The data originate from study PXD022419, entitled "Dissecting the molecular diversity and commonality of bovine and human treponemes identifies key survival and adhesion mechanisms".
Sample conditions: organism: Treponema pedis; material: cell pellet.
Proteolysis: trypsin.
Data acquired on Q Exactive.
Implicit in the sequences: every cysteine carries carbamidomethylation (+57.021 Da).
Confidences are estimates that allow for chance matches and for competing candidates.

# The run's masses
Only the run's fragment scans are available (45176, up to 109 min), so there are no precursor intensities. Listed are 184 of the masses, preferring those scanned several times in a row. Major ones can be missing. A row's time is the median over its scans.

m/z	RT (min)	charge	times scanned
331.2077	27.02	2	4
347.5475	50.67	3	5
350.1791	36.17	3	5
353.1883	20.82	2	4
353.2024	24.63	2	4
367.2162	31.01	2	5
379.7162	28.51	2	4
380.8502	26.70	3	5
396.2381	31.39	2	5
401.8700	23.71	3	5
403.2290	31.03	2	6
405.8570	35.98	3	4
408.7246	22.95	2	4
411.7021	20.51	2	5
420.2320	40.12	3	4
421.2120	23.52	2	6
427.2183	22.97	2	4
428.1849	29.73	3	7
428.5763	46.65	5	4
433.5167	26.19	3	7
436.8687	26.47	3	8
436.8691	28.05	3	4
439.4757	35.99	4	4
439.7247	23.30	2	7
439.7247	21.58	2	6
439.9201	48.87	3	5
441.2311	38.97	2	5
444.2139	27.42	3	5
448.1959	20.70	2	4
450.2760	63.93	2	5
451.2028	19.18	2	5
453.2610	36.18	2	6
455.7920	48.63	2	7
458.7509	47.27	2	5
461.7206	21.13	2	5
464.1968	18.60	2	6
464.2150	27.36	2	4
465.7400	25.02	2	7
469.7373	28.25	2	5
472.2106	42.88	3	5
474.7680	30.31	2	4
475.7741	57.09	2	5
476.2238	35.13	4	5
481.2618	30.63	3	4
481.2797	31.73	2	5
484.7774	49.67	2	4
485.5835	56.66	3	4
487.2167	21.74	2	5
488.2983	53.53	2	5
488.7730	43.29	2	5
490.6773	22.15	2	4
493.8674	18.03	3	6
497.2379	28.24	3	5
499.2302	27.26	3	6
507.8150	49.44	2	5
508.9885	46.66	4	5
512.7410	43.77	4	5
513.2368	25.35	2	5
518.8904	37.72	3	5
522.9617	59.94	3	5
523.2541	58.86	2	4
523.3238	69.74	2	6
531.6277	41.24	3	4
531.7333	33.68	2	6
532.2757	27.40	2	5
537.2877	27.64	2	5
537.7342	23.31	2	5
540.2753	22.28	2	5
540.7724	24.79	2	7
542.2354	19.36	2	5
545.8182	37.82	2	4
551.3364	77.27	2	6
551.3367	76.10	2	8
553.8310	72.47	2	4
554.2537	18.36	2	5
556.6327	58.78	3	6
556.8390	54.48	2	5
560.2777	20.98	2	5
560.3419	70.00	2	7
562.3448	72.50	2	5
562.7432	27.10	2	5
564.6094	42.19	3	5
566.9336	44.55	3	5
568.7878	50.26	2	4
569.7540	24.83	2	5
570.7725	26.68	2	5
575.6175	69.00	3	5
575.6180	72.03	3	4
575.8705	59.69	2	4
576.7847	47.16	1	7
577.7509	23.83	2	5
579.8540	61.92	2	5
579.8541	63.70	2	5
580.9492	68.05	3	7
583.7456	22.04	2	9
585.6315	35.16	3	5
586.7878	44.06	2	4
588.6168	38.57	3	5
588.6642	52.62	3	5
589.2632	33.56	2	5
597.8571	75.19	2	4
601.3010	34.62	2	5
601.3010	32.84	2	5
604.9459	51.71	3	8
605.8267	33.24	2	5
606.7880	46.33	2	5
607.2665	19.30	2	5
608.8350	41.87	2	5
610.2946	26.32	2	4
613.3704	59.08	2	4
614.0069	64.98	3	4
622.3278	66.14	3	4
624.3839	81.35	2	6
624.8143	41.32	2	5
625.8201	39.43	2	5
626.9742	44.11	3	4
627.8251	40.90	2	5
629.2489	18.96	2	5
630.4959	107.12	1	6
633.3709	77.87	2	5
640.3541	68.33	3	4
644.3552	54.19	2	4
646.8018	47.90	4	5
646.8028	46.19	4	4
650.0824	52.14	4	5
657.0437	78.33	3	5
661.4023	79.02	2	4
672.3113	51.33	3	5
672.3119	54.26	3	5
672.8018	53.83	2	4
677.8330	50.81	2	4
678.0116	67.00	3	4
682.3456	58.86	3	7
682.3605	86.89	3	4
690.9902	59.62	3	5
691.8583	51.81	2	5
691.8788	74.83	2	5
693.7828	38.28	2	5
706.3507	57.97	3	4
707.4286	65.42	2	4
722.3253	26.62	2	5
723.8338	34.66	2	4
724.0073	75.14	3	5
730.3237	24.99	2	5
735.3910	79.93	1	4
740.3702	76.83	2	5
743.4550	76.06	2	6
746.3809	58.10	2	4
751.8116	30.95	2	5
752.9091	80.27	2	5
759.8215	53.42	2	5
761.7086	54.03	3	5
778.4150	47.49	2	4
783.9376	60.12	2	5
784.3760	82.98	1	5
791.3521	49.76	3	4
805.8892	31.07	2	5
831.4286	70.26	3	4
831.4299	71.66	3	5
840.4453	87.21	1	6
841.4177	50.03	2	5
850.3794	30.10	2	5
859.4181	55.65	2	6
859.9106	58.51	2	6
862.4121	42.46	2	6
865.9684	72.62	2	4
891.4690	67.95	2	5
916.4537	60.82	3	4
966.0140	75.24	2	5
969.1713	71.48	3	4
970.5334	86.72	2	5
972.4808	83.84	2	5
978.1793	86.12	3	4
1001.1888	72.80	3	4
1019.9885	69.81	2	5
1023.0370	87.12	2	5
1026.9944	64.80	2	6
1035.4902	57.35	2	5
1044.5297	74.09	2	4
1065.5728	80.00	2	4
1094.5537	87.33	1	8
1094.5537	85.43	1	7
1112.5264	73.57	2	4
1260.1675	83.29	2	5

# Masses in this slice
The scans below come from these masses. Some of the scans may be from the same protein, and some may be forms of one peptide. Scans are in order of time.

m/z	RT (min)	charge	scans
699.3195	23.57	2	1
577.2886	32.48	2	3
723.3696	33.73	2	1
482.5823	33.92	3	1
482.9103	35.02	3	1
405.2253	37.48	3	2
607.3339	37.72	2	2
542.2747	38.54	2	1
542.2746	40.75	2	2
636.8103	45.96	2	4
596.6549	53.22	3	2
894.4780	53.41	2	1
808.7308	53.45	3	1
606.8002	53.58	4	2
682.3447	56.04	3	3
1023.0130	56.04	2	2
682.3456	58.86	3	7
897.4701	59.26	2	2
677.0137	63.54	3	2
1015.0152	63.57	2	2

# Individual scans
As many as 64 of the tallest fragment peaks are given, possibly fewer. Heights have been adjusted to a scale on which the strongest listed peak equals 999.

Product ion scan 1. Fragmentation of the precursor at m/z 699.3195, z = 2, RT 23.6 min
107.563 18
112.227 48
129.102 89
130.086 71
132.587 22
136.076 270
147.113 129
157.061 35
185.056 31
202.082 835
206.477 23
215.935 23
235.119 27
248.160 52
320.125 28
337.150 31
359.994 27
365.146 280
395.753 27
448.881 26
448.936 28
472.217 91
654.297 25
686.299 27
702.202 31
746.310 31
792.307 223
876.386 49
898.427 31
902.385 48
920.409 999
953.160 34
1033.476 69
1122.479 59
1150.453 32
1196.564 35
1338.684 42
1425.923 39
ID: SNYIPHSAEETK with a sodium ion in place of a proton (+21.982 Da) (unlocalised)
ID confidence: fairly confident
Protein: Glycine dehydrogenase subunit 1 (gcvP1, S5ZVJ8, Treponema pedis)
Peak labels: 147.113: y1, 248.160: y2, 686.299: y6, 920.409: y8, 1196.564: y10, 202.082: b2, 365.146: b3, 129.102: y1-H2O, 130.086: y1-NH3, 185.056: b2-NH3, 337.150: a3, 235.119: internal PH, 136.076: immonium Y

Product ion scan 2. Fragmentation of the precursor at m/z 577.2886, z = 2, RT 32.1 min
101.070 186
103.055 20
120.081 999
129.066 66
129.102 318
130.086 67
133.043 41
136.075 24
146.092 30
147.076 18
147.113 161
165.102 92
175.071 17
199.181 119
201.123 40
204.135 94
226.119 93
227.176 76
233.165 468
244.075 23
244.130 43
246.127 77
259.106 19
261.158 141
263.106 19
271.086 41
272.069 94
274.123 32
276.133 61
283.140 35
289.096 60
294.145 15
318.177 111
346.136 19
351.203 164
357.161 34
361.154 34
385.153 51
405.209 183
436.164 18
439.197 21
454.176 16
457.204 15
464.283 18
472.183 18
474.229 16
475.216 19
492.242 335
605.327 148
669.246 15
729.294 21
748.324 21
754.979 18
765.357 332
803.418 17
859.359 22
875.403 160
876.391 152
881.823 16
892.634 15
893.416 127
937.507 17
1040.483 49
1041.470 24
ID: LFQCISSGNK
ID confidence: confident
Protein: Glycine dehydrogenase subunit 1 (gcvP1, S5ZVJ8, Treponema pedis)
Peak labels: 147.113: y1, 318.177: y3, 405.209: y4, 492.242: y5, 605.327: y6, 765.357: y7, 1040.483: y9, 261.158: b2, 893.416: b8, 129.102: y1-H2O, 130.086: y1-NH3, 244.130: y2-NH3, 474.229: y5-H2O, 475.216: y5-NH3, 748.324: y7-NH3, 875.403: b8-H2O, 876.391: b8-NH3, 233.165: a2, 147.076: internal SS-CO, 175.071: internal SS, 201.123: internal IS, 246.127: internal CI-CO, 259.106: internal SGN, 274.123: internal CI, 276.133: internal FQ, 289.096: internal QC, 346.136: internal SSGN, 361.154: internal CIS, 436.164: internal FQC, 101.070: immonium Q, 120.081: immonium F, 133.043: immonium C(cam)

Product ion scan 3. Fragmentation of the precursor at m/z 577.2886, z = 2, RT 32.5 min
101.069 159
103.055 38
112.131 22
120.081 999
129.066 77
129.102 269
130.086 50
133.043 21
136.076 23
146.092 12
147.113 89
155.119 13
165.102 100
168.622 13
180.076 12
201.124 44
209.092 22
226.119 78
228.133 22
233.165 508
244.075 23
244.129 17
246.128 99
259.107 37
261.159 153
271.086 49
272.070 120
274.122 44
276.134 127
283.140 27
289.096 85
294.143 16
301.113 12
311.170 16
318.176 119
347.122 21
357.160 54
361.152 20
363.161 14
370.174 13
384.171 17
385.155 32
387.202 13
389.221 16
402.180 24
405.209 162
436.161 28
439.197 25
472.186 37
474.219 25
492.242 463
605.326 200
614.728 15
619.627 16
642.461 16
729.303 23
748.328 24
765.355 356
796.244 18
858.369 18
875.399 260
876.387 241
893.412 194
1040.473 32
Same precursor as scan 2 and at about the same time. Shared peaks include scan 2's b8, y1, y3, y4, y5, y6, y7 and y9.
ID: LFQCISSGNK
ID confidence: confident
Protein: Glycine dehydrogenase subunit 1 (gcvP1, S5ZVJ8, Treponema pedis)
Peak labels: 147.113: y1, 318.176: y3, 405.209: y4, 492.242: y5, 605.326: y6, 765.355: y7, 1040.473: y9, 261.159: b2, 389.221: b3, 893.412: b8, 129.102: y1-H2O, 130.086: y1-NH3, 244.129: y2-NH3, 387.202: y4-H2O, 748.328: y7-NH3, 875.399: b8-H2O, 876.387: b8-NH3, 233.165: a2, 201.124: internal IS, 246.128: internal CI-CO, 274.122: internal CI, 276.134: internal FQ, 289.096: internal QC, 361.152: internal CIS, 402.180: internal QCI, 120.081: immonium F, 133.043: immonium C(cam)

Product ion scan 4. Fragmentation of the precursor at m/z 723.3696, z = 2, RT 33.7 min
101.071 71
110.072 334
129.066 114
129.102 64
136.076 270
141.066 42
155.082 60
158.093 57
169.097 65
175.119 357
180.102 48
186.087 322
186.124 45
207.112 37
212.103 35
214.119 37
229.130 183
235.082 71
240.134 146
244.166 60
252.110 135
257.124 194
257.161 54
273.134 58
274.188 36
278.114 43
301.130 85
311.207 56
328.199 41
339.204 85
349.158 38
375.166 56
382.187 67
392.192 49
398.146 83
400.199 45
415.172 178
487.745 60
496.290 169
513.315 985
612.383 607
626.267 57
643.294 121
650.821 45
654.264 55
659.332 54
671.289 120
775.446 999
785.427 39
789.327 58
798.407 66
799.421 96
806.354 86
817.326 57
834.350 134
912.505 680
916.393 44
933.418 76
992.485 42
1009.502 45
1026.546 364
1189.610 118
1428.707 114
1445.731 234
ID: GAGAYNHYVPAAVR
ID confidence: confident
Protein: Glycine dehydrogenase subunit 1 (gcvP1, S5ZVJ8, Treponema pedis)
Peak labels: 175.119: y1, 274.188: y2, 513.315: y5, 612.383: y6, 775.446: y7, 912.505: y8, 1026.546: y9, 1189.610: y10, 659.332: y12^2, 129.066: b2, 186.087: b3, 257.124: b4, 671.289: b7, 834.350: b8, 933.418: b9, 257.161: y2-NH3, 328.199: y3-NH3, 496.290: y5-NH3, 650.821: y12-NH3^2, 654.264: b7-NH3, 817.326: b8-NH3, 916.393: b9-NH3, 101.071: a2, 158.093: a3, 229.130: a4, 643.294: a7, 806.354: a8, 1445.731: parent, 169.097: internal PA, 240.134: internal PAA, 252.110: internal NH, 273.134: internal HY-CO, 278.114: internal YN, 301.130: internal HY, 339.204: internal VPAA, 400.199: internal HYV, 415.172: internal YNH, 110.072: immonium H, 136.076: immonium Y

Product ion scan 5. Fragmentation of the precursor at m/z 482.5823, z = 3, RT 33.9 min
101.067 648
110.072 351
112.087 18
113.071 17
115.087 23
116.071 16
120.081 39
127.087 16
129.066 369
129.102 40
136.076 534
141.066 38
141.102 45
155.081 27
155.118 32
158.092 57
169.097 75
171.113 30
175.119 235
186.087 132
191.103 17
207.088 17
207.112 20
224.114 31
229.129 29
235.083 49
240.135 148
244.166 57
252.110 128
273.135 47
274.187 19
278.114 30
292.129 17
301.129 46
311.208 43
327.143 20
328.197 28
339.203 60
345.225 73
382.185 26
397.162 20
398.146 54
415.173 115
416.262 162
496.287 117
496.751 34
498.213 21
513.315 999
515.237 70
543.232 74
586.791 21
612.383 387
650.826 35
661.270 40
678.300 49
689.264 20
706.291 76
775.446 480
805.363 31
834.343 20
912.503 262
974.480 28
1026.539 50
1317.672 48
The same neutral mass as scan 4, in a different charge state and at about the same time. Shared peaks include scan 4's b2, b3, y1, y2, y5, y6, y7 and y8.
ID: GAGAYNHYVPAAVR
ID confidence: confident
Protein: Glycine dehydrogenase subunit 1 (gcvP1, S5ZVJ8, Treponema pedis)
Peak labels: 175.119: y1, 274.187: y2, 345.225: y3, 416.262: y4, 513.315: y5, 612.383: y6, 775.446: y7, 912.503: y8, 1317.672: y12, 129.066: b2, 186.087: b3, 328.197: y3-NH3, 496.287: y5-NH3, 586.791: y10-NH3^2, 650.826: y12-NH3^2, 327.143: b7-H2O^2, 158.092: a3, 141.102: internal PA-CO, 169.097: internal PA, 171.113: internal AV, 224.114: internal NH-CO, 240.135: internal PAA, 252.110: internal NH, 273.135: internal HY-CO, 278.114: internal YN, 292.129: internal GAY, 301.129: internal HY, 339.203: internal VPAA, 415.173: internal YNH, 110.072: immonium H, 112.087: immonium R-NH3, 136.076: immonium Y

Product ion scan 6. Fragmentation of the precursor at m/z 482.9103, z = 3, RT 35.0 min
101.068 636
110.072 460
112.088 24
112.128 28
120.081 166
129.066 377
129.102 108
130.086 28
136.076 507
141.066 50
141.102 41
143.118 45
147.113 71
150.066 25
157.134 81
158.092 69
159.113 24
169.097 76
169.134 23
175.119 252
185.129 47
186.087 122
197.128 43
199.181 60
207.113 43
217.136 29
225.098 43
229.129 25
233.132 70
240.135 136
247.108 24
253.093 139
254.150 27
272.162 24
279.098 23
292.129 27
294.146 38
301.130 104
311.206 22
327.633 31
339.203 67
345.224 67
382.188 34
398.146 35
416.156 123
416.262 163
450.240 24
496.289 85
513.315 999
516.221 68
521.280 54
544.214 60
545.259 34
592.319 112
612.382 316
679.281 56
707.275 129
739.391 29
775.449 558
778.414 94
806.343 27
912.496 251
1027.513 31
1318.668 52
Relative to scan 5, this peptide measures about 0.98 Da heavier. Recurring here: scan 5's b3, y1, y3, y4, y5, y6, y7 and y8. Moved by the same mass: that scan's y12 to 1318.668.
ID: GAGAYN[Deamidated]HYVPAAVR
ID confidence: fairly confident
Protein: Glycine dehydrogenase subunit 1 (gcvP1, S5ZVJ8, Treponema pedis)
Peak labels: 175.119: y1, 345.224: y3, 416.262: y4, 513.315: y5, 612.382: y6, 775.449: y7, 912.496: y8, 1318.668: y12, 129.066: b2, 186.087: b3, 496.289: y5-NH3, 327.633: b7-H2O^2, 158.092: a3, 141.102: internal PA-CO, 169.097: internal PA, 169.134: internal VP-CO, 197.128: internal VP, 225.098: internal N[Deamidated]H-CO, 240.135: internal PAA, 253.093: internal N[Deamidated]H, 279.098: internal YN[Deamidated], 292.129: internal GAY, 301.130: internal HY, 339.203: internal VPAA, 416.156: internal YN[Deamidated]H, 110.072: immonium H, 112.088: immonium R-NH3, 136.076: immonium Y

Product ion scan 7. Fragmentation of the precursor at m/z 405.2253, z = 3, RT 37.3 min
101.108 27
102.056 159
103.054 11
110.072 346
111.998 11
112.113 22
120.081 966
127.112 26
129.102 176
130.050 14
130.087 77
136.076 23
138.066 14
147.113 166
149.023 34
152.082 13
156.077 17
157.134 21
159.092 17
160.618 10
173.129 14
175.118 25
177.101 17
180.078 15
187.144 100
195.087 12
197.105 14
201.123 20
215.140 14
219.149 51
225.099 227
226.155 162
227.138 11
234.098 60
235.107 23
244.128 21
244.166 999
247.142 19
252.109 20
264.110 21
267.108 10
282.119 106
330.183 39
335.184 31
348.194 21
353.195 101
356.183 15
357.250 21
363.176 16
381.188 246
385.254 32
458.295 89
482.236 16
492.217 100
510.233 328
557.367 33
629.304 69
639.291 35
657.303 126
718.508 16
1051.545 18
ID: HSGVEFVTIPK
ID confidence: confident
Protein: Glycine dehydrogenase subunit 1 (gcvP1, S5ZVJ8, Treponema pedis)
Peak labels: 147.113: y1, 244.166: y2, 357.250: y3, 458.295: y4, 557.367: y5, 225.099: b2, 282.119: b3, 381.188: b4, 510.233: b5, 657.303: b6, 129.102: y1-H2O, 130.087: y1-NH3, 226.155: y2-H2O, 227.138: y2-NH3, 264.110: b3-H2O, 363.176: b4-H2O, 492.217: b5-H2O, 639.291: b6-H2O, 197.105: a2, 353.195: a4, 482.236: a5, 629.304: a6, 173.129: internal VT-CO, 187.144: internal TI-CO, 201.123: internal VT, 215.140: internal TI, 219.149: internal FV-CO, 244.128: internal SGV, 247.142: internal FV, 330.183: internal FVT-H2O, 348.194: internal FVT, 101.108: immonium K, 102.056: immonium E, 110.072: immonium H, 120.081: immonium F

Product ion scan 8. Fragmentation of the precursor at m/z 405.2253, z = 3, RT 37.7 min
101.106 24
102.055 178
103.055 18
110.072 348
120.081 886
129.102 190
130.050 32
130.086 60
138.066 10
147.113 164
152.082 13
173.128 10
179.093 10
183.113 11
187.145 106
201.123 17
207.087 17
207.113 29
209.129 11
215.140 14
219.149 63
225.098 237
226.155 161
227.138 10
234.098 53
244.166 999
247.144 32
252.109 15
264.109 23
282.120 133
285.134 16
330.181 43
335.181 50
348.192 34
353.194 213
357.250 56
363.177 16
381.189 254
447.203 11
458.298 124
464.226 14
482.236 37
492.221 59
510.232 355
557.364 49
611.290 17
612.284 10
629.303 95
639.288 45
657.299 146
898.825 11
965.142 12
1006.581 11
The same precursor as scan 7 and at about the same time. The peaks in common include scan 7's b4, b5, b6, y1, y2, y3, y4 and y5.
ID: HSGVEFVTIPK
ID confidence: confident
Protein: Glycine dehydrogenase subunit 1 (gcvP1, S5ZVJ8, Treponema pedis)
Peak labels: 147.113: y1, 244.166: y2, 357.250: y3, 458.298: y4, 557.364: y5, 225.098: b2, 282.120: b3, 381.189: b4, 510.232: b5, 657.299: b6, 129.102: y1-H2O, 130.086: y1-NH3, 226.155: y2-H2O, 227.138: y2-NH3, 207.087: b2-H2O, 264.109: b3-H2O, 363.177: b4-H2O, 492.221: b5-H2O, 639.288: b6-H2O, 353.194: a4, 482.236: a5, 629.303: a6, 173.128: internal VT-CO, 183.113: internal VT-H2O, 187.145: internal TI-CO, 201.123: internal VT, 215.140: internal TI, 219.149: internal FV-CO, 247.144: internal FV, 330.181: internal FVT-H2O, 348.192: internal FVT, 101.106: immonium K, 102.055: immonium E, 110.072: immonium H, 120.081: immonium F

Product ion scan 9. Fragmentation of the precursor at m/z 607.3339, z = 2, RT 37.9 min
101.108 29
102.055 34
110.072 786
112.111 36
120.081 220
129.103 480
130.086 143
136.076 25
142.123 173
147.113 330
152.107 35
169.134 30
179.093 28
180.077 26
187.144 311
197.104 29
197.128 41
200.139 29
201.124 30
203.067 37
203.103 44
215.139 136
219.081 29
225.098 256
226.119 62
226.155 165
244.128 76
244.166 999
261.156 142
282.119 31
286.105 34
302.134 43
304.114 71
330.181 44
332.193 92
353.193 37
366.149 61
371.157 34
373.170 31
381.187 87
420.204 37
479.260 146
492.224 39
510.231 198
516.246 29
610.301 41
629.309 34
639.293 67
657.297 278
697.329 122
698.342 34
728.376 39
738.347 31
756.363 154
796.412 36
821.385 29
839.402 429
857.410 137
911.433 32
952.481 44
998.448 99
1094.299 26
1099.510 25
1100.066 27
The same neutral mass as scan 7, at another charge. Shared peaks include that scan's b2, b3, b4, b5, b6, y1 and y2.
ID: HSGVEFVTIPK
ID confidence: confident
Protein: Glycine dehydrogenase subunit 1 (gcvP1, S5ZVJ8, Treponema pedis)
Peak labels: 147.113: y1, 244.166: y2, 225.098: b2, 282.119: b3, 381.187: b4, 510.231: b5, 657.297: b6, 756.363: b7, 857.410: b8, 129.103: y1-H2O, 130.086: y1-NH3, 226.155: y2-H2O, 492.224: b5-H2O, 639.293: b6-H2O, 738.347: b7-H2O, 839.402: b8-H2O, 420.204: b8-H2O^2, 952.481: b9-H2O, 197.104: a2, 353.193: a4, 728.376: a7, 201.124: internal VT, 226.119: internal SGV-H2O, 244.128: internal SGV, 373.170: internal SGVE, 101.108: immonium K, 102.055: immonium E, 110.072: immonium H, 120.081: immonium F
Probable second peptide in the scan: ITSDVSMFANK, 2+, precursor 606.80. Ions: 215.139: b2, 261.156: y2, 332.193: y3, 479.260: y4, 610.301: y5, 697.329: y6, 911.433: y8, 1099.510: y10

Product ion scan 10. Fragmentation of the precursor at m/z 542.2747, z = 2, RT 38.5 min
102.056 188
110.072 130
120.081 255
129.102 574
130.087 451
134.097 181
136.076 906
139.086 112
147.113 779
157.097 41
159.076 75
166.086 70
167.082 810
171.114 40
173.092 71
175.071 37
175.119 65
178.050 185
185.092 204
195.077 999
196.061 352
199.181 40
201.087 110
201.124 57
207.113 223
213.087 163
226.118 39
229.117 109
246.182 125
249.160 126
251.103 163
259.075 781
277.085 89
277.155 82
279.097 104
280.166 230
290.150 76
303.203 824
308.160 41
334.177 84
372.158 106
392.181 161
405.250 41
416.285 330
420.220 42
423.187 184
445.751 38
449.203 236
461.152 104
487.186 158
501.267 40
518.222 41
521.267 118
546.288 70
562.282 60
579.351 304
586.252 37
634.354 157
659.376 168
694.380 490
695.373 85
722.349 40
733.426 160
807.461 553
ID: EM[Oxidation]LDYIGVK
ID confidence: confident
Protein: Glycine dehydrogenase subunit 1 (gcvP1, S5ZVJ8, Treponema pedis)
Peak labels: 147.113: y1, 246.182: y2, 303.203: y3, 416.285: y4, 579.351: y5, 694.380: y6, 807.461: y7, 277.085: b2, 129.102: y1-H2O, 130.087: y1-NH3, 213.087: b2-CH4SO, 259.075: b2-H2O, 372.158: b3-H2O, 487.186: b4-H2O, 102.056: a1, 157.097: internal GV, 171.114: internal IG, 201.124: internal LD-CO, 229.117: internal LD, 249.160: internal YI-CO, 251.103: internal DY-CO, 277.155: internal YI, 279.097: internal DY, 334.177: internal YIG, 392.181: internal LDY, 449.203: internal DYIG, 136.076: immonium Y

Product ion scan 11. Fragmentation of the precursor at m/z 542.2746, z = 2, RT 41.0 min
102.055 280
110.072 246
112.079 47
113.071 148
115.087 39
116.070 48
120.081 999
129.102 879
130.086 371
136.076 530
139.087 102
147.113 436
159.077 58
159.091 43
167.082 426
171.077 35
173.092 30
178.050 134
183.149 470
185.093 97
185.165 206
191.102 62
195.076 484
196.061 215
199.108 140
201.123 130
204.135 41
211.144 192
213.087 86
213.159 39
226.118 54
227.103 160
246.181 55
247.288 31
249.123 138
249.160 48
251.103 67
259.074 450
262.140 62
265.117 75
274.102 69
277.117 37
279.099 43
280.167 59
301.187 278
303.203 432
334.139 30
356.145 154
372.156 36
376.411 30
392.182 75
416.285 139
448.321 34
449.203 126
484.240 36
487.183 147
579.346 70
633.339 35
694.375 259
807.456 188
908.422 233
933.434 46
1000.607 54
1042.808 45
Same precursor as scan 10, but 2 min later. Recurring here: scan 10's y1, y2, y3, y4, y5, y6 and y7.
ID: EM[Oxidation]LDYIGVK
ID confidence: confident
Protein: Glycine dehydrogenase subunit 1 (gcvP1, S5ZVJ8, Treponema pedis)
Peak labels: 147.113: y1, 246.181: y2, 303.203: y3, 416.285: y4, 579.346: y5, 694.375: y6, 807.456: y7, 129.102: y1-H2O, 130.086: y1-NH3, 213.087: b2-CH4SO, 259.074: b2-H2O, 372.156: b3-H2O, 487.183: b4-H2O, 102.055: a1, 392.182: internal LDY, 449.203: internal DYIG, 136.076: immonium Y

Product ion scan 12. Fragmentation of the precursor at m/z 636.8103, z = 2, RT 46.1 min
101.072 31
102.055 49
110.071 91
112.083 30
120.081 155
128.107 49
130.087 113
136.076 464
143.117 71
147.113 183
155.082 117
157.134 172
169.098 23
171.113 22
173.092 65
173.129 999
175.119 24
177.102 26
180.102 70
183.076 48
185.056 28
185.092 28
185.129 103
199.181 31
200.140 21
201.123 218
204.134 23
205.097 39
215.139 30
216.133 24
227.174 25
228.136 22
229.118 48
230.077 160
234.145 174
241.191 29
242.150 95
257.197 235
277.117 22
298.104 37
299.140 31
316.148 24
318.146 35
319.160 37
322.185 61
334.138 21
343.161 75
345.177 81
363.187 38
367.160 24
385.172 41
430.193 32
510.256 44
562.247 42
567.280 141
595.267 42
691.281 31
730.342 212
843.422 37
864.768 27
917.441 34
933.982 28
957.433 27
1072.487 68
ID: SIDNLYGFESK
ID confidence: confident
Protein: Glycine dehydrogenase subunit 1 (gcvP1, S5ZVJ8, Treponema pedis)
Peak labels: 147.113: y1, 234.145: y2, 363.187: y3, 510.256: y4, 567.280: y5, 730.342: y6, 843.422: y7, 1072.487: y9, 201.123: b2, 316.148: b3, 430.193: b4, 130.087: y1-NH3, 216.133: y2-H2O, 345.177: y3-H2O, 173.129: a2, 177.102: internal GF-CO, 200.140: internal NL-CO, 205.097: internal GF, 228.136: internal NL, 229.118: internal ID, 230.077: internal DN, 277.117: internal FE, 334.138: internal GFE, 343.161: internal IDN, 102.055: immonium E, 120.081: immonium F, 136.076: immonium Y

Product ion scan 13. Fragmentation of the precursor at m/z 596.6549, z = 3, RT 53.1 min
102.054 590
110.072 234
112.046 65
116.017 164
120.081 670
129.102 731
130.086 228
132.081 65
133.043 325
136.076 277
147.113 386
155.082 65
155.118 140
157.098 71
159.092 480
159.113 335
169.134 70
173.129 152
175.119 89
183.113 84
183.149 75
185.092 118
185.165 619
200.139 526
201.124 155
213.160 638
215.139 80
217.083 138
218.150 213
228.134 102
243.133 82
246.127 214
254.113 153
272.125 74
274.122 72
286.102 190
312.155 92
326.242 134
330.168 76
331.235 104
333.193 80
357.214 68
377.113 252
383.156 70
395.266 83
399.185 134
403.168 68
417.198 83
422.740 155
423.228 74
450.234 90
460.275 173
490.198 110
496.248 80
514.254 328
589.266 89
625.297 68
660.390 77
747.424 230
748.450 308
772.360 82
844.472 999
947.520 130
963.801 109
ID: VLISECIEPSSIEIAK
ID confidence: confident
Protein: Glycine dehydrogenase subunit 1 (gcvP1, S5ZVJ8, Treponema pedis)
Peak labels: 147.113: y1, 218.150: y2, 331.235: y3, 460.275: y4, 660.390: y6, 747.424: y7, 844.472: y8, 422.740: y8^2, 213.160: b2, 326.242: b3, 129.102: y1-H2O, 130.086: y1-NH3, 200.139: y2-H2O, 201.124: y2-NH3, 395.266: b4-H2O, 185.165: a2, 254.113: internal PSS-H2O, 272.125: internal PSS, 312.155: internal ISE-H2O, 330.168: internal ISE, 377.113: internal SEC, 417.198: internal SSIE, 490.198: internal ISEC, 102.054: immonium E, 133.043: immonium C(cam)

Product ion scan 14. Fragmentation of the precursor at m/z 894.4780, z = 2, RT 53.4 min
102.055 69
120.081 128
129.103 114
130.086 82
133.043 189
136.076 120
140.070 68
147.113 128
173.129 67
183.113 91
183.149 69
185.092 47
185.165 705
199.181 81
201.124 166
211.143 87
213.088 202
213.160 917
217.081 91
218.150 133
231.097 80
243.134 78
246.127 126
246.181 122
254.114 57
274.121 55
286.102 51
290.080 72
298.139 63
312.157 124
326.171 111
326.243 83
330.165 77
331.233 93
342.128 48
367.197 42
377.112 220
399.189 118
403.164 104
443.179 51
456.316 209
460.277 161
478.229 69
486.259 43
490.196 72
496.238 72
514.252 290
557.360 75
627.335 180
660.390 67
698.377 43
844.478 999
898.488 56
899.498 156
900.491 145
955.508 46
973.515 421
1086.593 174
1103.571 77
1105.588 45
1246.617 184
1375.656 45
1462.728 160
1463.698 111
The same neutral mass as scan 13, at another charge and at about the same time. Shared peaks include that scan's b2, b3, y1, y2, y3, y4, y6 and y8.
ID: VLISECIEPSSIEIAK
ID confidence: confident
Protein: Glycine dehydrogenase subunit 1 (gcvP1, S5ZVJ8, Treponema pedis)
Peak labels: 147.113: y1, 218.150: y2, 331.233: y3, 460.277: y4, 660.390: y6, 844.478: y8, 973.515: y9, 1086.593: y10, 1246.617: y11, 1375.656: y12, 1462.728: y13, 213.160: b2, 326.243: b3, 129.103: y1-H2O, 130.086: y1-NH3, 201.124: y2-NH3, 955.508: y9-H2O, 185.165: a2, 185.092: internal PS, 217.081: internal SE, 243.134: internal IE, 246.127: internal CI-CO, 274.121: internal CI, 290.080: internal EC, 312.157: internal ISE-H2O, 330.165: internal ISE, 377.112: internal SEC, 403.164: internal ECI, 490.196: internal ISEC, 514.252: internal PSSIE, 627.335: internal PSSIEI, 102.055: immonium E, 133.043: immonium C(cam)

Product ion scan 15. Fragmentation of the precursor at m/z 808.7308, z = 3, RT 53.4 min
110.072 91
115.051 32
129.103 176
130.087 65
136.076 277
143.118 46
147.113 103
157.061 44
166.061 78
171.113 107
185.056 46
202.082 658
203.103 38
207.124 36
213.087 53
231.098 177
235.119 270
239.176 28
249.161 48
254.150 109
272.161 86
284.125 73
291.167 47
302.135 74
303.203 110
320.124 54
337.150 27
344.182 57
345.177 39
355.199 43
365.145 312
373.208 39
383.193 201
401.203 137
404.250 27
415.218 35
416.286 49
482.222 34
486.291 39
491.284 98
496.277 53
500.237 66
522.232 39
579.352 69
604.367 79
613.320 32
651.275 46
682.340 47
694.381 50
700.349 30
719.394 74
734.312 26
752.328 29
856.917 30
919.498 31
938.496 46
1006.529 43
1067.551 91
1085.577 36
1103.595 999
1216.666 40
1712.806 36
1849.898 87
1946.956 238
Relative to scan 1, this peptide measures about 1026.55 Da heavier. The peaks in common include scan 1's b2, b3 and y1. Moved by the same mass: that scan's y8 to 1946.956 (y17 here).
ID: SNYIPHSAEETKEMLDYIGVK
ID confidence: confident
Protein: Glycine dehydrogenase subunit 1 (gcvP1, S5ZVJ8, Treponema pedis)
Peak labels: 147.113: y1, 303.203: y3, 416.286: y4, 579.352: y5, 694.381: y6, 938.496: y8, 1067.551: y9, 856.917: y15^2, 1849.898: y16, 1946.956: y17, 202.082: b2, 365.145: b3, 500.237: b9^2, 129.103: y1-H2O, 130.087: y1-NH3, 185.056: b2-NH3, 1712.806: b15-H2O, 337.150: a3, 522.232: internal PHSAE, 651.275: internal PHSAEE, 110.072: immonium H, 136.076: immonium Y
Probable second peptide in the scan: VATEIPSSIDLSLSGK, 2+, precursor 808.94. Ions: 171.113: b2, 272.161: b3, 291.167: y3, 401.203: b4, 404.250: y4, 491.284: y5, 604.367: y6, 719.394: y7, 1103.595: y11

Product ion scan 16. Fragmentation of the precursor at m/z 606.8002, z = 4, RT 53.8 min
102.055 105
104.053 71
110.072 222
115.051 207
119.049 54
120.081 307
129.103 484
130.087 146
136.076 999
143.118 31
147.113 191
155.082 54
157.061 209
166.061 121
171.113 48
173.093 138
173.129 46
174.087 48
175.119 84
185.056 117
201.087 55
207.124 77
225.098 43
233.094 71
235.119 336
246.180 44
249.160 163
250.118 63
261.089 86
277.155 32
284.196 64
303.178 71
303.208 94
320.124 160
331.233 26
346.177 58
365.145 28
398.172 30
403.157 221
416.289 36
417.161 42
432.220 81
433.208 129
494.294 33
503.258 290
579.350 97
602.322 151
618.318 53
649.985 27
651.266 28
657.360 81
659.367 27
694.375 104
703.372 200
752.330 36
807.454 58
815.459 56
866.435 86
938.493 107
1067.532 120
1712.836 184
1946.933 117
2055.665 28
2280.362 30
The same neutral mass as scan 15, at another charge and at about the same time. The peaks in common include scan 15's y1, y3, y4, y5, y6, y8, y9 and y17.
ID: SNYIPHSAEETKEMLDYIGVK
ID confidence: confident
Protein: Glycine dehydrogenase subunit 1 (gcvP1, S5ZVJ8, Treponema pedis)
Peak labels: 147.113: y1, 246.180: y2, 303.208: y3, 416.289: y4, 579.350: y5, 694.375: y6, 807.454: y7, 938.493: y8, 1067.532: y9, 1712.836: y15, 1946.933: y17, 365.145: b3, 129.103: y1-H2O, 130.087: y1-NH3, 185.056: b2-NH3, 174.087: a2, 102.055: immonium E, 104.053: immonium M, 110.072: immonium H, 136.076: immonium Y
Probable second peptide in the scan: AEDTMEEFYTVAEQR, 3+, precursor 606.93. Ions: 175.119: y1, 201.087: b2, 303.178: y2, 417.161: b4, 432.220: y3, 503.258: y4, 602.322: y5, 703.372: y6, 866.435: y7

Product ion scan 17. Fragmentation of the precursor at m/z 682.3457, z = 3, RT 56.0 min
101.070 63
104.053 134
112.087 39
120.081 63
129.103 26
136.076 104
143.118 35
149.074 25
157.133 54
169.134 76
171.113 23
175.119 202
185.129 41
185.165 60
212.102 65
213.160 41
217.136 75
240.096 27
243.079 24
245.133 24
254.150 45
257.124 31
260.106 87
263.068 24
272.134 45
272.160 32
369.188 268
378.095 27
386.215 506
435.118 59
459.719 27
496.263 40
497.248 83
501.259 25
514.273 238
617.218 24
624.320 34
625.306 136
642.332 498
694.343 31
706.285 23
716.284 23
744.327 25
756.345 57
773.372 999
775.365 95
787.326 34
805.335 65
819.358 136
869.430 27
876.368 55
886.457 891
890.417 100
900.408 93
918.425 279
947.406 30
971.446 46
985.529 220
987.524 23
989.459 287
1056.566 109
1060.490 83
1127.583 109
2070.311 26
ID: IASLM[Oxidation]DDGVAAVIMQQPNR
ID confidence: confident
Protein: Glycine dehydrogenase subunit 1 (gcvP1, S5ZVJ8, Treponema pedis)
Peak labels: 175.119: y1, 386.215: y3, 514.273: y4, 642.332: y5, 773.372: y6, 886.457: y7, 985.529: y8, 1056.566: y9, 185.129: b2, 272.160: b3, 819.358: b8, 918.425: b9, 989.459: b10, 1060.490: b11, 272.134: y2-NH3, 369.188: y3-NH3, 496.263: y4-H2O, 497.248: y4-NH3, 625.306: y5-NH3, 756.345: y6-NH3, 869.430: y7-NH3, 254.150: b3-H2O, 744.327: b7-H2O, 900.408: b9-H2O, 971.446: b10-H2O, 157.133: a2, 143.118: internal VA-CO, 171.113: internal VA, 185.165: internal VI-CO, 212.102: internal PN, 213.160: internal VI, 217.136: internal IM-CO, 245.133: internal IM, 257.124: internal QQ, 260.106: internal MQ, 263.068: internal M[Oxidation]D, 378.095: internal M[Oxidation]DD, 435.118: internal M[Oxidation]DDG, 101.070: immonium Q, 104.053: immonium M, 112.087: immonium R-NH3

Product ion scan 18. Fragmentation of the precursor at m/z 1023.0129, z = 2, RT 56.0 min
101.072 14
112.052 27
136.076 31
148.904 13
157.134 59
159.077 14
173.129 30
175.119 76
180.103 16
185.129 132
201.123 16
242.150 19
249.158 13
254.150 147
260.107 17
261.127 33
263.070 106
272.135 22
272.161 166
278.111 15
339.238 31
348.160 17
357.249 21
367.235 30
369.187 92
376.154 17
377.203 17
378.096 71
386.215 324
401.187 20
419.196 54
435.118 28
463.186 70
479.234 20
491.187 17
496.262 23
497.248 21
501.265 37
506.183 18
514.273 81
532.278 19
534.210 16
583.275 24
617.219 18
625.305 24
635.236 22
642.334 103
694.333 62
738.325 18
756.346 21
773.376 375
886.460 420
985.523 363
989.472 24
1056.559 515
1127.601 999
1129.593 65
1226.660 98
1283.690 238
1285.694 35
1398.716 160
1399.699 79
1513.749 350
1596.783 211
The same neutral mass as scan 17, at another charge and at about the same time. Shared peaks include that scan's y1, y3, y4, y5, y6, y7, y8 and y9.
ID: IASLM[Oxidation]DDGVAAVIMQQPNR
ID confidence: confident
Protein: Glycine dehydrogenase subunit 1 (gcvP1, S5ZVJ8, Treponema pedis)
Peak labels: 175.119: y1, 386.215: y3, 514.273: y4, 642.334: y5, 773.376: y6, 886.460: y7, 985.523: y8, 1056.559: y9, 1127.601: y10, 1226.660: y11, 1283.690: y12, 1398.716: y13, 1513.749: y14, 185.129: b2, 272.161: b3, 532.278: b5, 989.472: b10, 272.135: y2-NH3, 369.187: y3-NH3, 496.262: y4-H2O, 497.248: y4-NH3, 625.305: y5-NH3, 756.346: y6-NH3, 1596.783: y15-CH4SO, 254.150: b3-H2O, 367.235: b4-H2O, 157.134: a2, 159.077: internal AS, 173.129: internal SL-CO, 201.123: internal SL, 242.150: internal VAA, 260.107: internal MQ, 261.127: internal LM[Oxidation], 263.070: internal M[Oxidation]D, 348.160: internal SLM[Oxidation], 376.154: internal LM[Oxidation]D, 378.096: internal M[Oxidation]DD, 419.196: internal ASLM[Oxidation], 435.118: internal M[Oxidation]DDG, 463.186: internal SLM[Oxidation]D, 101.072: immonium Q

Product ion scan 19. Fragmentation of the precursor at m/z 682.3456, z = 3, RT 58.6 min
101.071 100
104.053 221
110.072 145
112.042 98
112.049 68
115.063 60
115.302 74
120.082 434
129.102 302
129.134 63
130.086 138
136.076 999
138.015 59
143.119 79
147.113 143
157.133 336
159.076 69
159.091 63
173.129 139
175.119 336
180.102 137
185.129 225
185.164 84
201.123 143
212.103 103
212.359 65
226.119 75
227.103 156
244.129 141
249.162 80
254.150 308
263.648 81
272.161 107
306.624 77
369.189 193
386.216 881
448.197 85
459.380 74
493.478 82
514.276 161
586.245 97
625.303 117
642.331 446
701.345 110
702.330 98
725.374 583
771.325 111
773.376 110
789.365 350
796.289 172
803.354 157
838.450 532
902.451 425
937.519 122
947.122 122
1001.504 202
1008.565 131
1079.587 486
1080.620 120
The same precursor as scan 17, but 3 min later. A modification may sit on another residue here, which would move the fragments between the two sites. Shared peaks include that scan's b2, b3, y1, y3, y4 and y5.
ID: IASLMDDGVAAVIM[Oxidation]QQPNR
ID confidence: confident
Protein: Glycine dehydrogenase subunit 1 (gcvP1, S5ZVJ8, Treponema pedis)
Peak labels: 175.119: y1, 386.216: y3, 514.276: y4, 642.331: y5, 789.365: y6, 902.451: y7, 1001.504: y8, 185.129: b2, 272.161: b3, 803.354: b8, 369.189: y3-NH3, 625.303: y5-NH3, 725.374: y6-CH4SO, 838.450: y7-CH4SO, 937.519: y8-CH4SO, 1008.565: y9-CH4SO, 254.150: b3-H2O, 157.133: a2, 101.071: immonium Q, 104.053: immonium M

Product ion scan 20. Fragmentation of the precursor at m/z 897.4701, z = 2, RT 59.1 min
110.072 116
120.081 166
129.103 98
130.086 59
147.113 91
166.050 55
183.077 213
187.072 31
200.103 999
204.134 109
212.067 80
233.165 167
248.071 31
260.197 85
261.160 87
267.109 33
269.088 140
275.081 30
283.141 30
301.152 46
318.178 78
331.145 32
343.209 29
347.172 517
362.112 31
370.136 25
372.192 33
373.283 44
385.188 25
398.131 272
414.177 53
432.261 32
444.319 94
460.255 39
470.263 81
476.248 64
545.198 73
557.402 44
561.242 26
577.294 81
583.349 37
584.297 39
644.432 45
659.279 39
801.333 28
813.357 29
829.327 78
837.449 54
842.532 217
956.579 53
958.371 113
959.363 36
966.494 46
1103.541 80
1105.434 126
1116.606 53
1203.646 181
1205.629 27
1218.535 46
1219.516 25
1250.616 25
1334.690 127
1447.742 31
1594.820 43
ID: AQFIMSCNPTSLAILK
ID confidence: confident
Protein: Glycine dehydrogenase subunit 1 (gcvP1, S5ZVJ8, Treponema pedis)
Peak labels: 147.113: y1, 260.197: y2, 373.283: y3, 444.319: y4, 557.402: y5, 644.432: y6, 842.532: y8, 956.579: y9, 1116.606: y10, 1203.646: y11, 1334.690: y12, 1594.820: y14, 200.103: b2, 347.172: b3, 460.255: b4, 129.103: y1-H2O, 130.086: y1-NH3, 183.077: b2-NH3, 1219.516: b11-H2O, 432.261: a4, 233.165: internal FI-CO, 248.071: internal SC, 261.160: internal FI, 275.081: internal CN, 362.112: internal SCN, 470.263: internal PTSLA, 583.349: internal PTSLAI, 120.081: immonium F

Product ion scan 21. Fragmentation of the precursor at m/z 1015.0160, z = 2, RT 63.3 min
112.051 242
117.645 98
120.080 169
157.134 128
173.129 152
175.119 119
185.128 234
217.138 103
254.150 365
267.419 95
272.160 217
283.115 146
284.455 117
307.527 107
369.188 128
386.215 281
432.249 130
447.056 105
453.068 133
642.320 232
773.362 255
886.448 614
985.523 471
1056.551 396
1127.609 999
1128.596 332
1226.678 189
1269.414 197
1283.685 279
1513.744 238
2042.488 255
Relative to scan 18, this peptide measures about 15.99 Da lighter. The peaks in common include scan 18's y6, y7, y8, y9, y10, y11, y12 and y14.
ID: IASLMDDGVAAVIMQQPNR
ID confidence: confident
Protein: Glycine dehydrogenase subunit 1 (gcvP1, S5ZVJ8, Treponema pedis)
Peak labels: 175.119: y1, 386.215: y3, 773.362: y6, 886.448: y7, 985.523: y8, 1056.551: y9, 1127.609: y10, 1226.678: y11, 1283.685: y12, 1513.744: y14, 185.128: b2, 272.160: b3, 369.188: y3-NH3, 254.150: b3-H2O, 157.134: a2

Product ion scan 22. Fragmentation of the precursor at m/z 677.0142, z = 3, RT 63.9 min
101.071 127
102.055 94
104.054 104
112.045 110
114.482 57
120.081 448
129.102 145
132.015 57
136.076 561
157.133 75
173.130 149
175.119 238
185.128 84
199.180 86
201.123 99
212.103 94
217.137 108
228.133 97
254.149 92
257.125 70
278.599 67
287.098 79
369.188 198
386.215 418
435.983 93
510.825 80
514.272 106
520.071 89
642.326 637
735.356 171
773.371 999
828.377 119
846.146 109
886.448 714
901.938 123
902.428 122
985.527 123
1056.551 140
The same neutral mass as scan 21, in a different charge state. Recurring here: that scan's b2, y1, y3, y6, y7, y8 and y9.
ID: IASLMDDGVAAVIMQQPNR
ID confidence: confident
Protein: Glycine dehydrogenase subunit 1 (gcvP1, S5ZVJ8, Treponema pedis)
Peak labels: 175.119: y1, 386.215: y3, 514.272: y4, 642.326: y5, 773.371: y6, 886.448: y7, 985.527: y8, 1056.551: y9, 185.128: b2, 902.428: b9, 369.188: y3-NH3, 254.149: b3-H2O, 157.133: a2, 173.130: internal SL-CO, 201.123: internal SL, 212.103: internal PN, 228.133: internal GVA, 257.125: internal QQ, 101.071: immonium Q, 104.054: immonium M

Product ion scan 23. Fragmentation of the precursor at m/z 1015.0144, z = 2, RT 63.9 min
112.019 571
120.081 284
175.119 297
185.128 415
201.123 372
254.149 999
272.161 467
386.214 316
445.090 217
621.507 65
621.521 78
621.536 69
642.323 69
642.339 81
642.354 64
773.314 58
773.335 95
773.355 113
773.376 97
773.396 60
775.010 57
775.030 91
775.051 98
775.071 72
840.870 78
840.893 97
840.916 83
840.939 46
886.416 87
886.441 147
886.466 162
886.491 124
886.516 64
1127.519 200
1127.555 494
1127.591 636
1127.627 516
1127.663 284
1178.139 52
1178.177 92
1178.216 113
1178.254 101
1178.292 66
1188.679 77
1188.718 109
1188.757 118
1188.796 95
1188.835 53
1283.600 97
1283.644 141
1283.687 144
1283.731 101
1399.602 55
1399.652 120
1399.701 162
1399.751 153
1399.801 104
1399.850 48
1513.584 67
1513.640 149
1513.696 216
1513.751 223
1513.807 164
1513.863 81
Same precursor as scan 21. The peaks in common include that scan's b3, y1, y3, y6, y7, y10, y12 and y14.
ID: IASLMDDGVAAVIMQQPNR
ID confidence: confident
Protein: Glycine dehydrogenase subunit 1 (gcvP1, S5ZVJ8, Treponema pedis)
Peak labels: 175.119: y1, 386.214: y3, 642.339: y5, 773.376: y6, 886.466: y7, 1127.591: y10, 1283.687: y12, 642.354: y12^2, 1513.751: y14, 185.128: b2, 272.161: b3, 254.149: b3-H2O

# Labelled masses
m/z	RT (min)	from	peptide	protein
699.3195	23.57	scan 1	SNYIPHSAEETK plus a sodium ion in place of a proton (+21.982 Da), site not determined	gcvP1
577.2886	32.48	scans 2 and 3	LFQCISSGNK	gcvP1
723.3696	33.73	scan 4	GAGAYNHYVPAAVR	gcvP1
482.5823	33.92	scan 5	GAGAYNHYVPAAVR	gcvP1
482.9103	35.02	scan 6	GAGAYN[Deamidated]HYVPAAVR	gcvP1
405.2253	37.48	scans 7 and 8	HSGVEFVTIPK	gcvP1
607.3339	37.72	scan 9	HSGVEFVTIPK	gcvP1
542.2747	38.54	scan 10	EM[Oxidation]LDYIGVK	gcvP1
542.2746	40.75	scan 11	EM[Oxidation]LDYIGVK	gcvP1
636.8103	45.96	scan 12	SIDNLYGFESK	gcvP1
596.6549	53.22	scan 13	VLISECIEPSSIEIAK	gcvP1
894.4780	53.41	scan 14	VLISECIEPSSIEIAK	gcvP1
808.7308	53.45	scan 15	SNYIPHSAEETKEMLDYIGVK	gcvP1
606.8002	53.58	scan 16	SNYIPHSAEETKEMLDYIGVK	gcvP1
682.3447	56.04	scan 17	IASLM[Oxidation]DDGVAAVIMQQPNR	gcvP1
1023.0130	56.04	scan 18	IASLM[Oxidation]DDGVAAVIMQQPNR	gcvP1
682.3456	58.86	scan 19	IASLMDDGVAAVIM[Oxidation]QQPNR	gcvP1
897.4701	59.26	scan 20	AQFIMSCNPTSLAILK	gcvP1
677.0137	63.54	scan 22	IASLMDDGVAAVIMQQPNR	gcvP1
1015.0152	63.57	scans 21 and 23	IASLMDDGVAAVIMQQPNR	gcvP1

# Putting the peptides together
- Scans 1, 2, 3, 4, 5, 6, 7, 8, 9, 10, 11, 12, 13, 14, 15, 16, 17, 18, 19, 20, 21, 22 and 23: 10 peptides of Glycine dehydrogenase subunit 1 (gcvP1, S5ZVJ8, Treponema pedis). These scans cover residues 2-33, 49-58, 66-79, 148-163, 168-178, 188-206 and 225-240 of its 431 residues.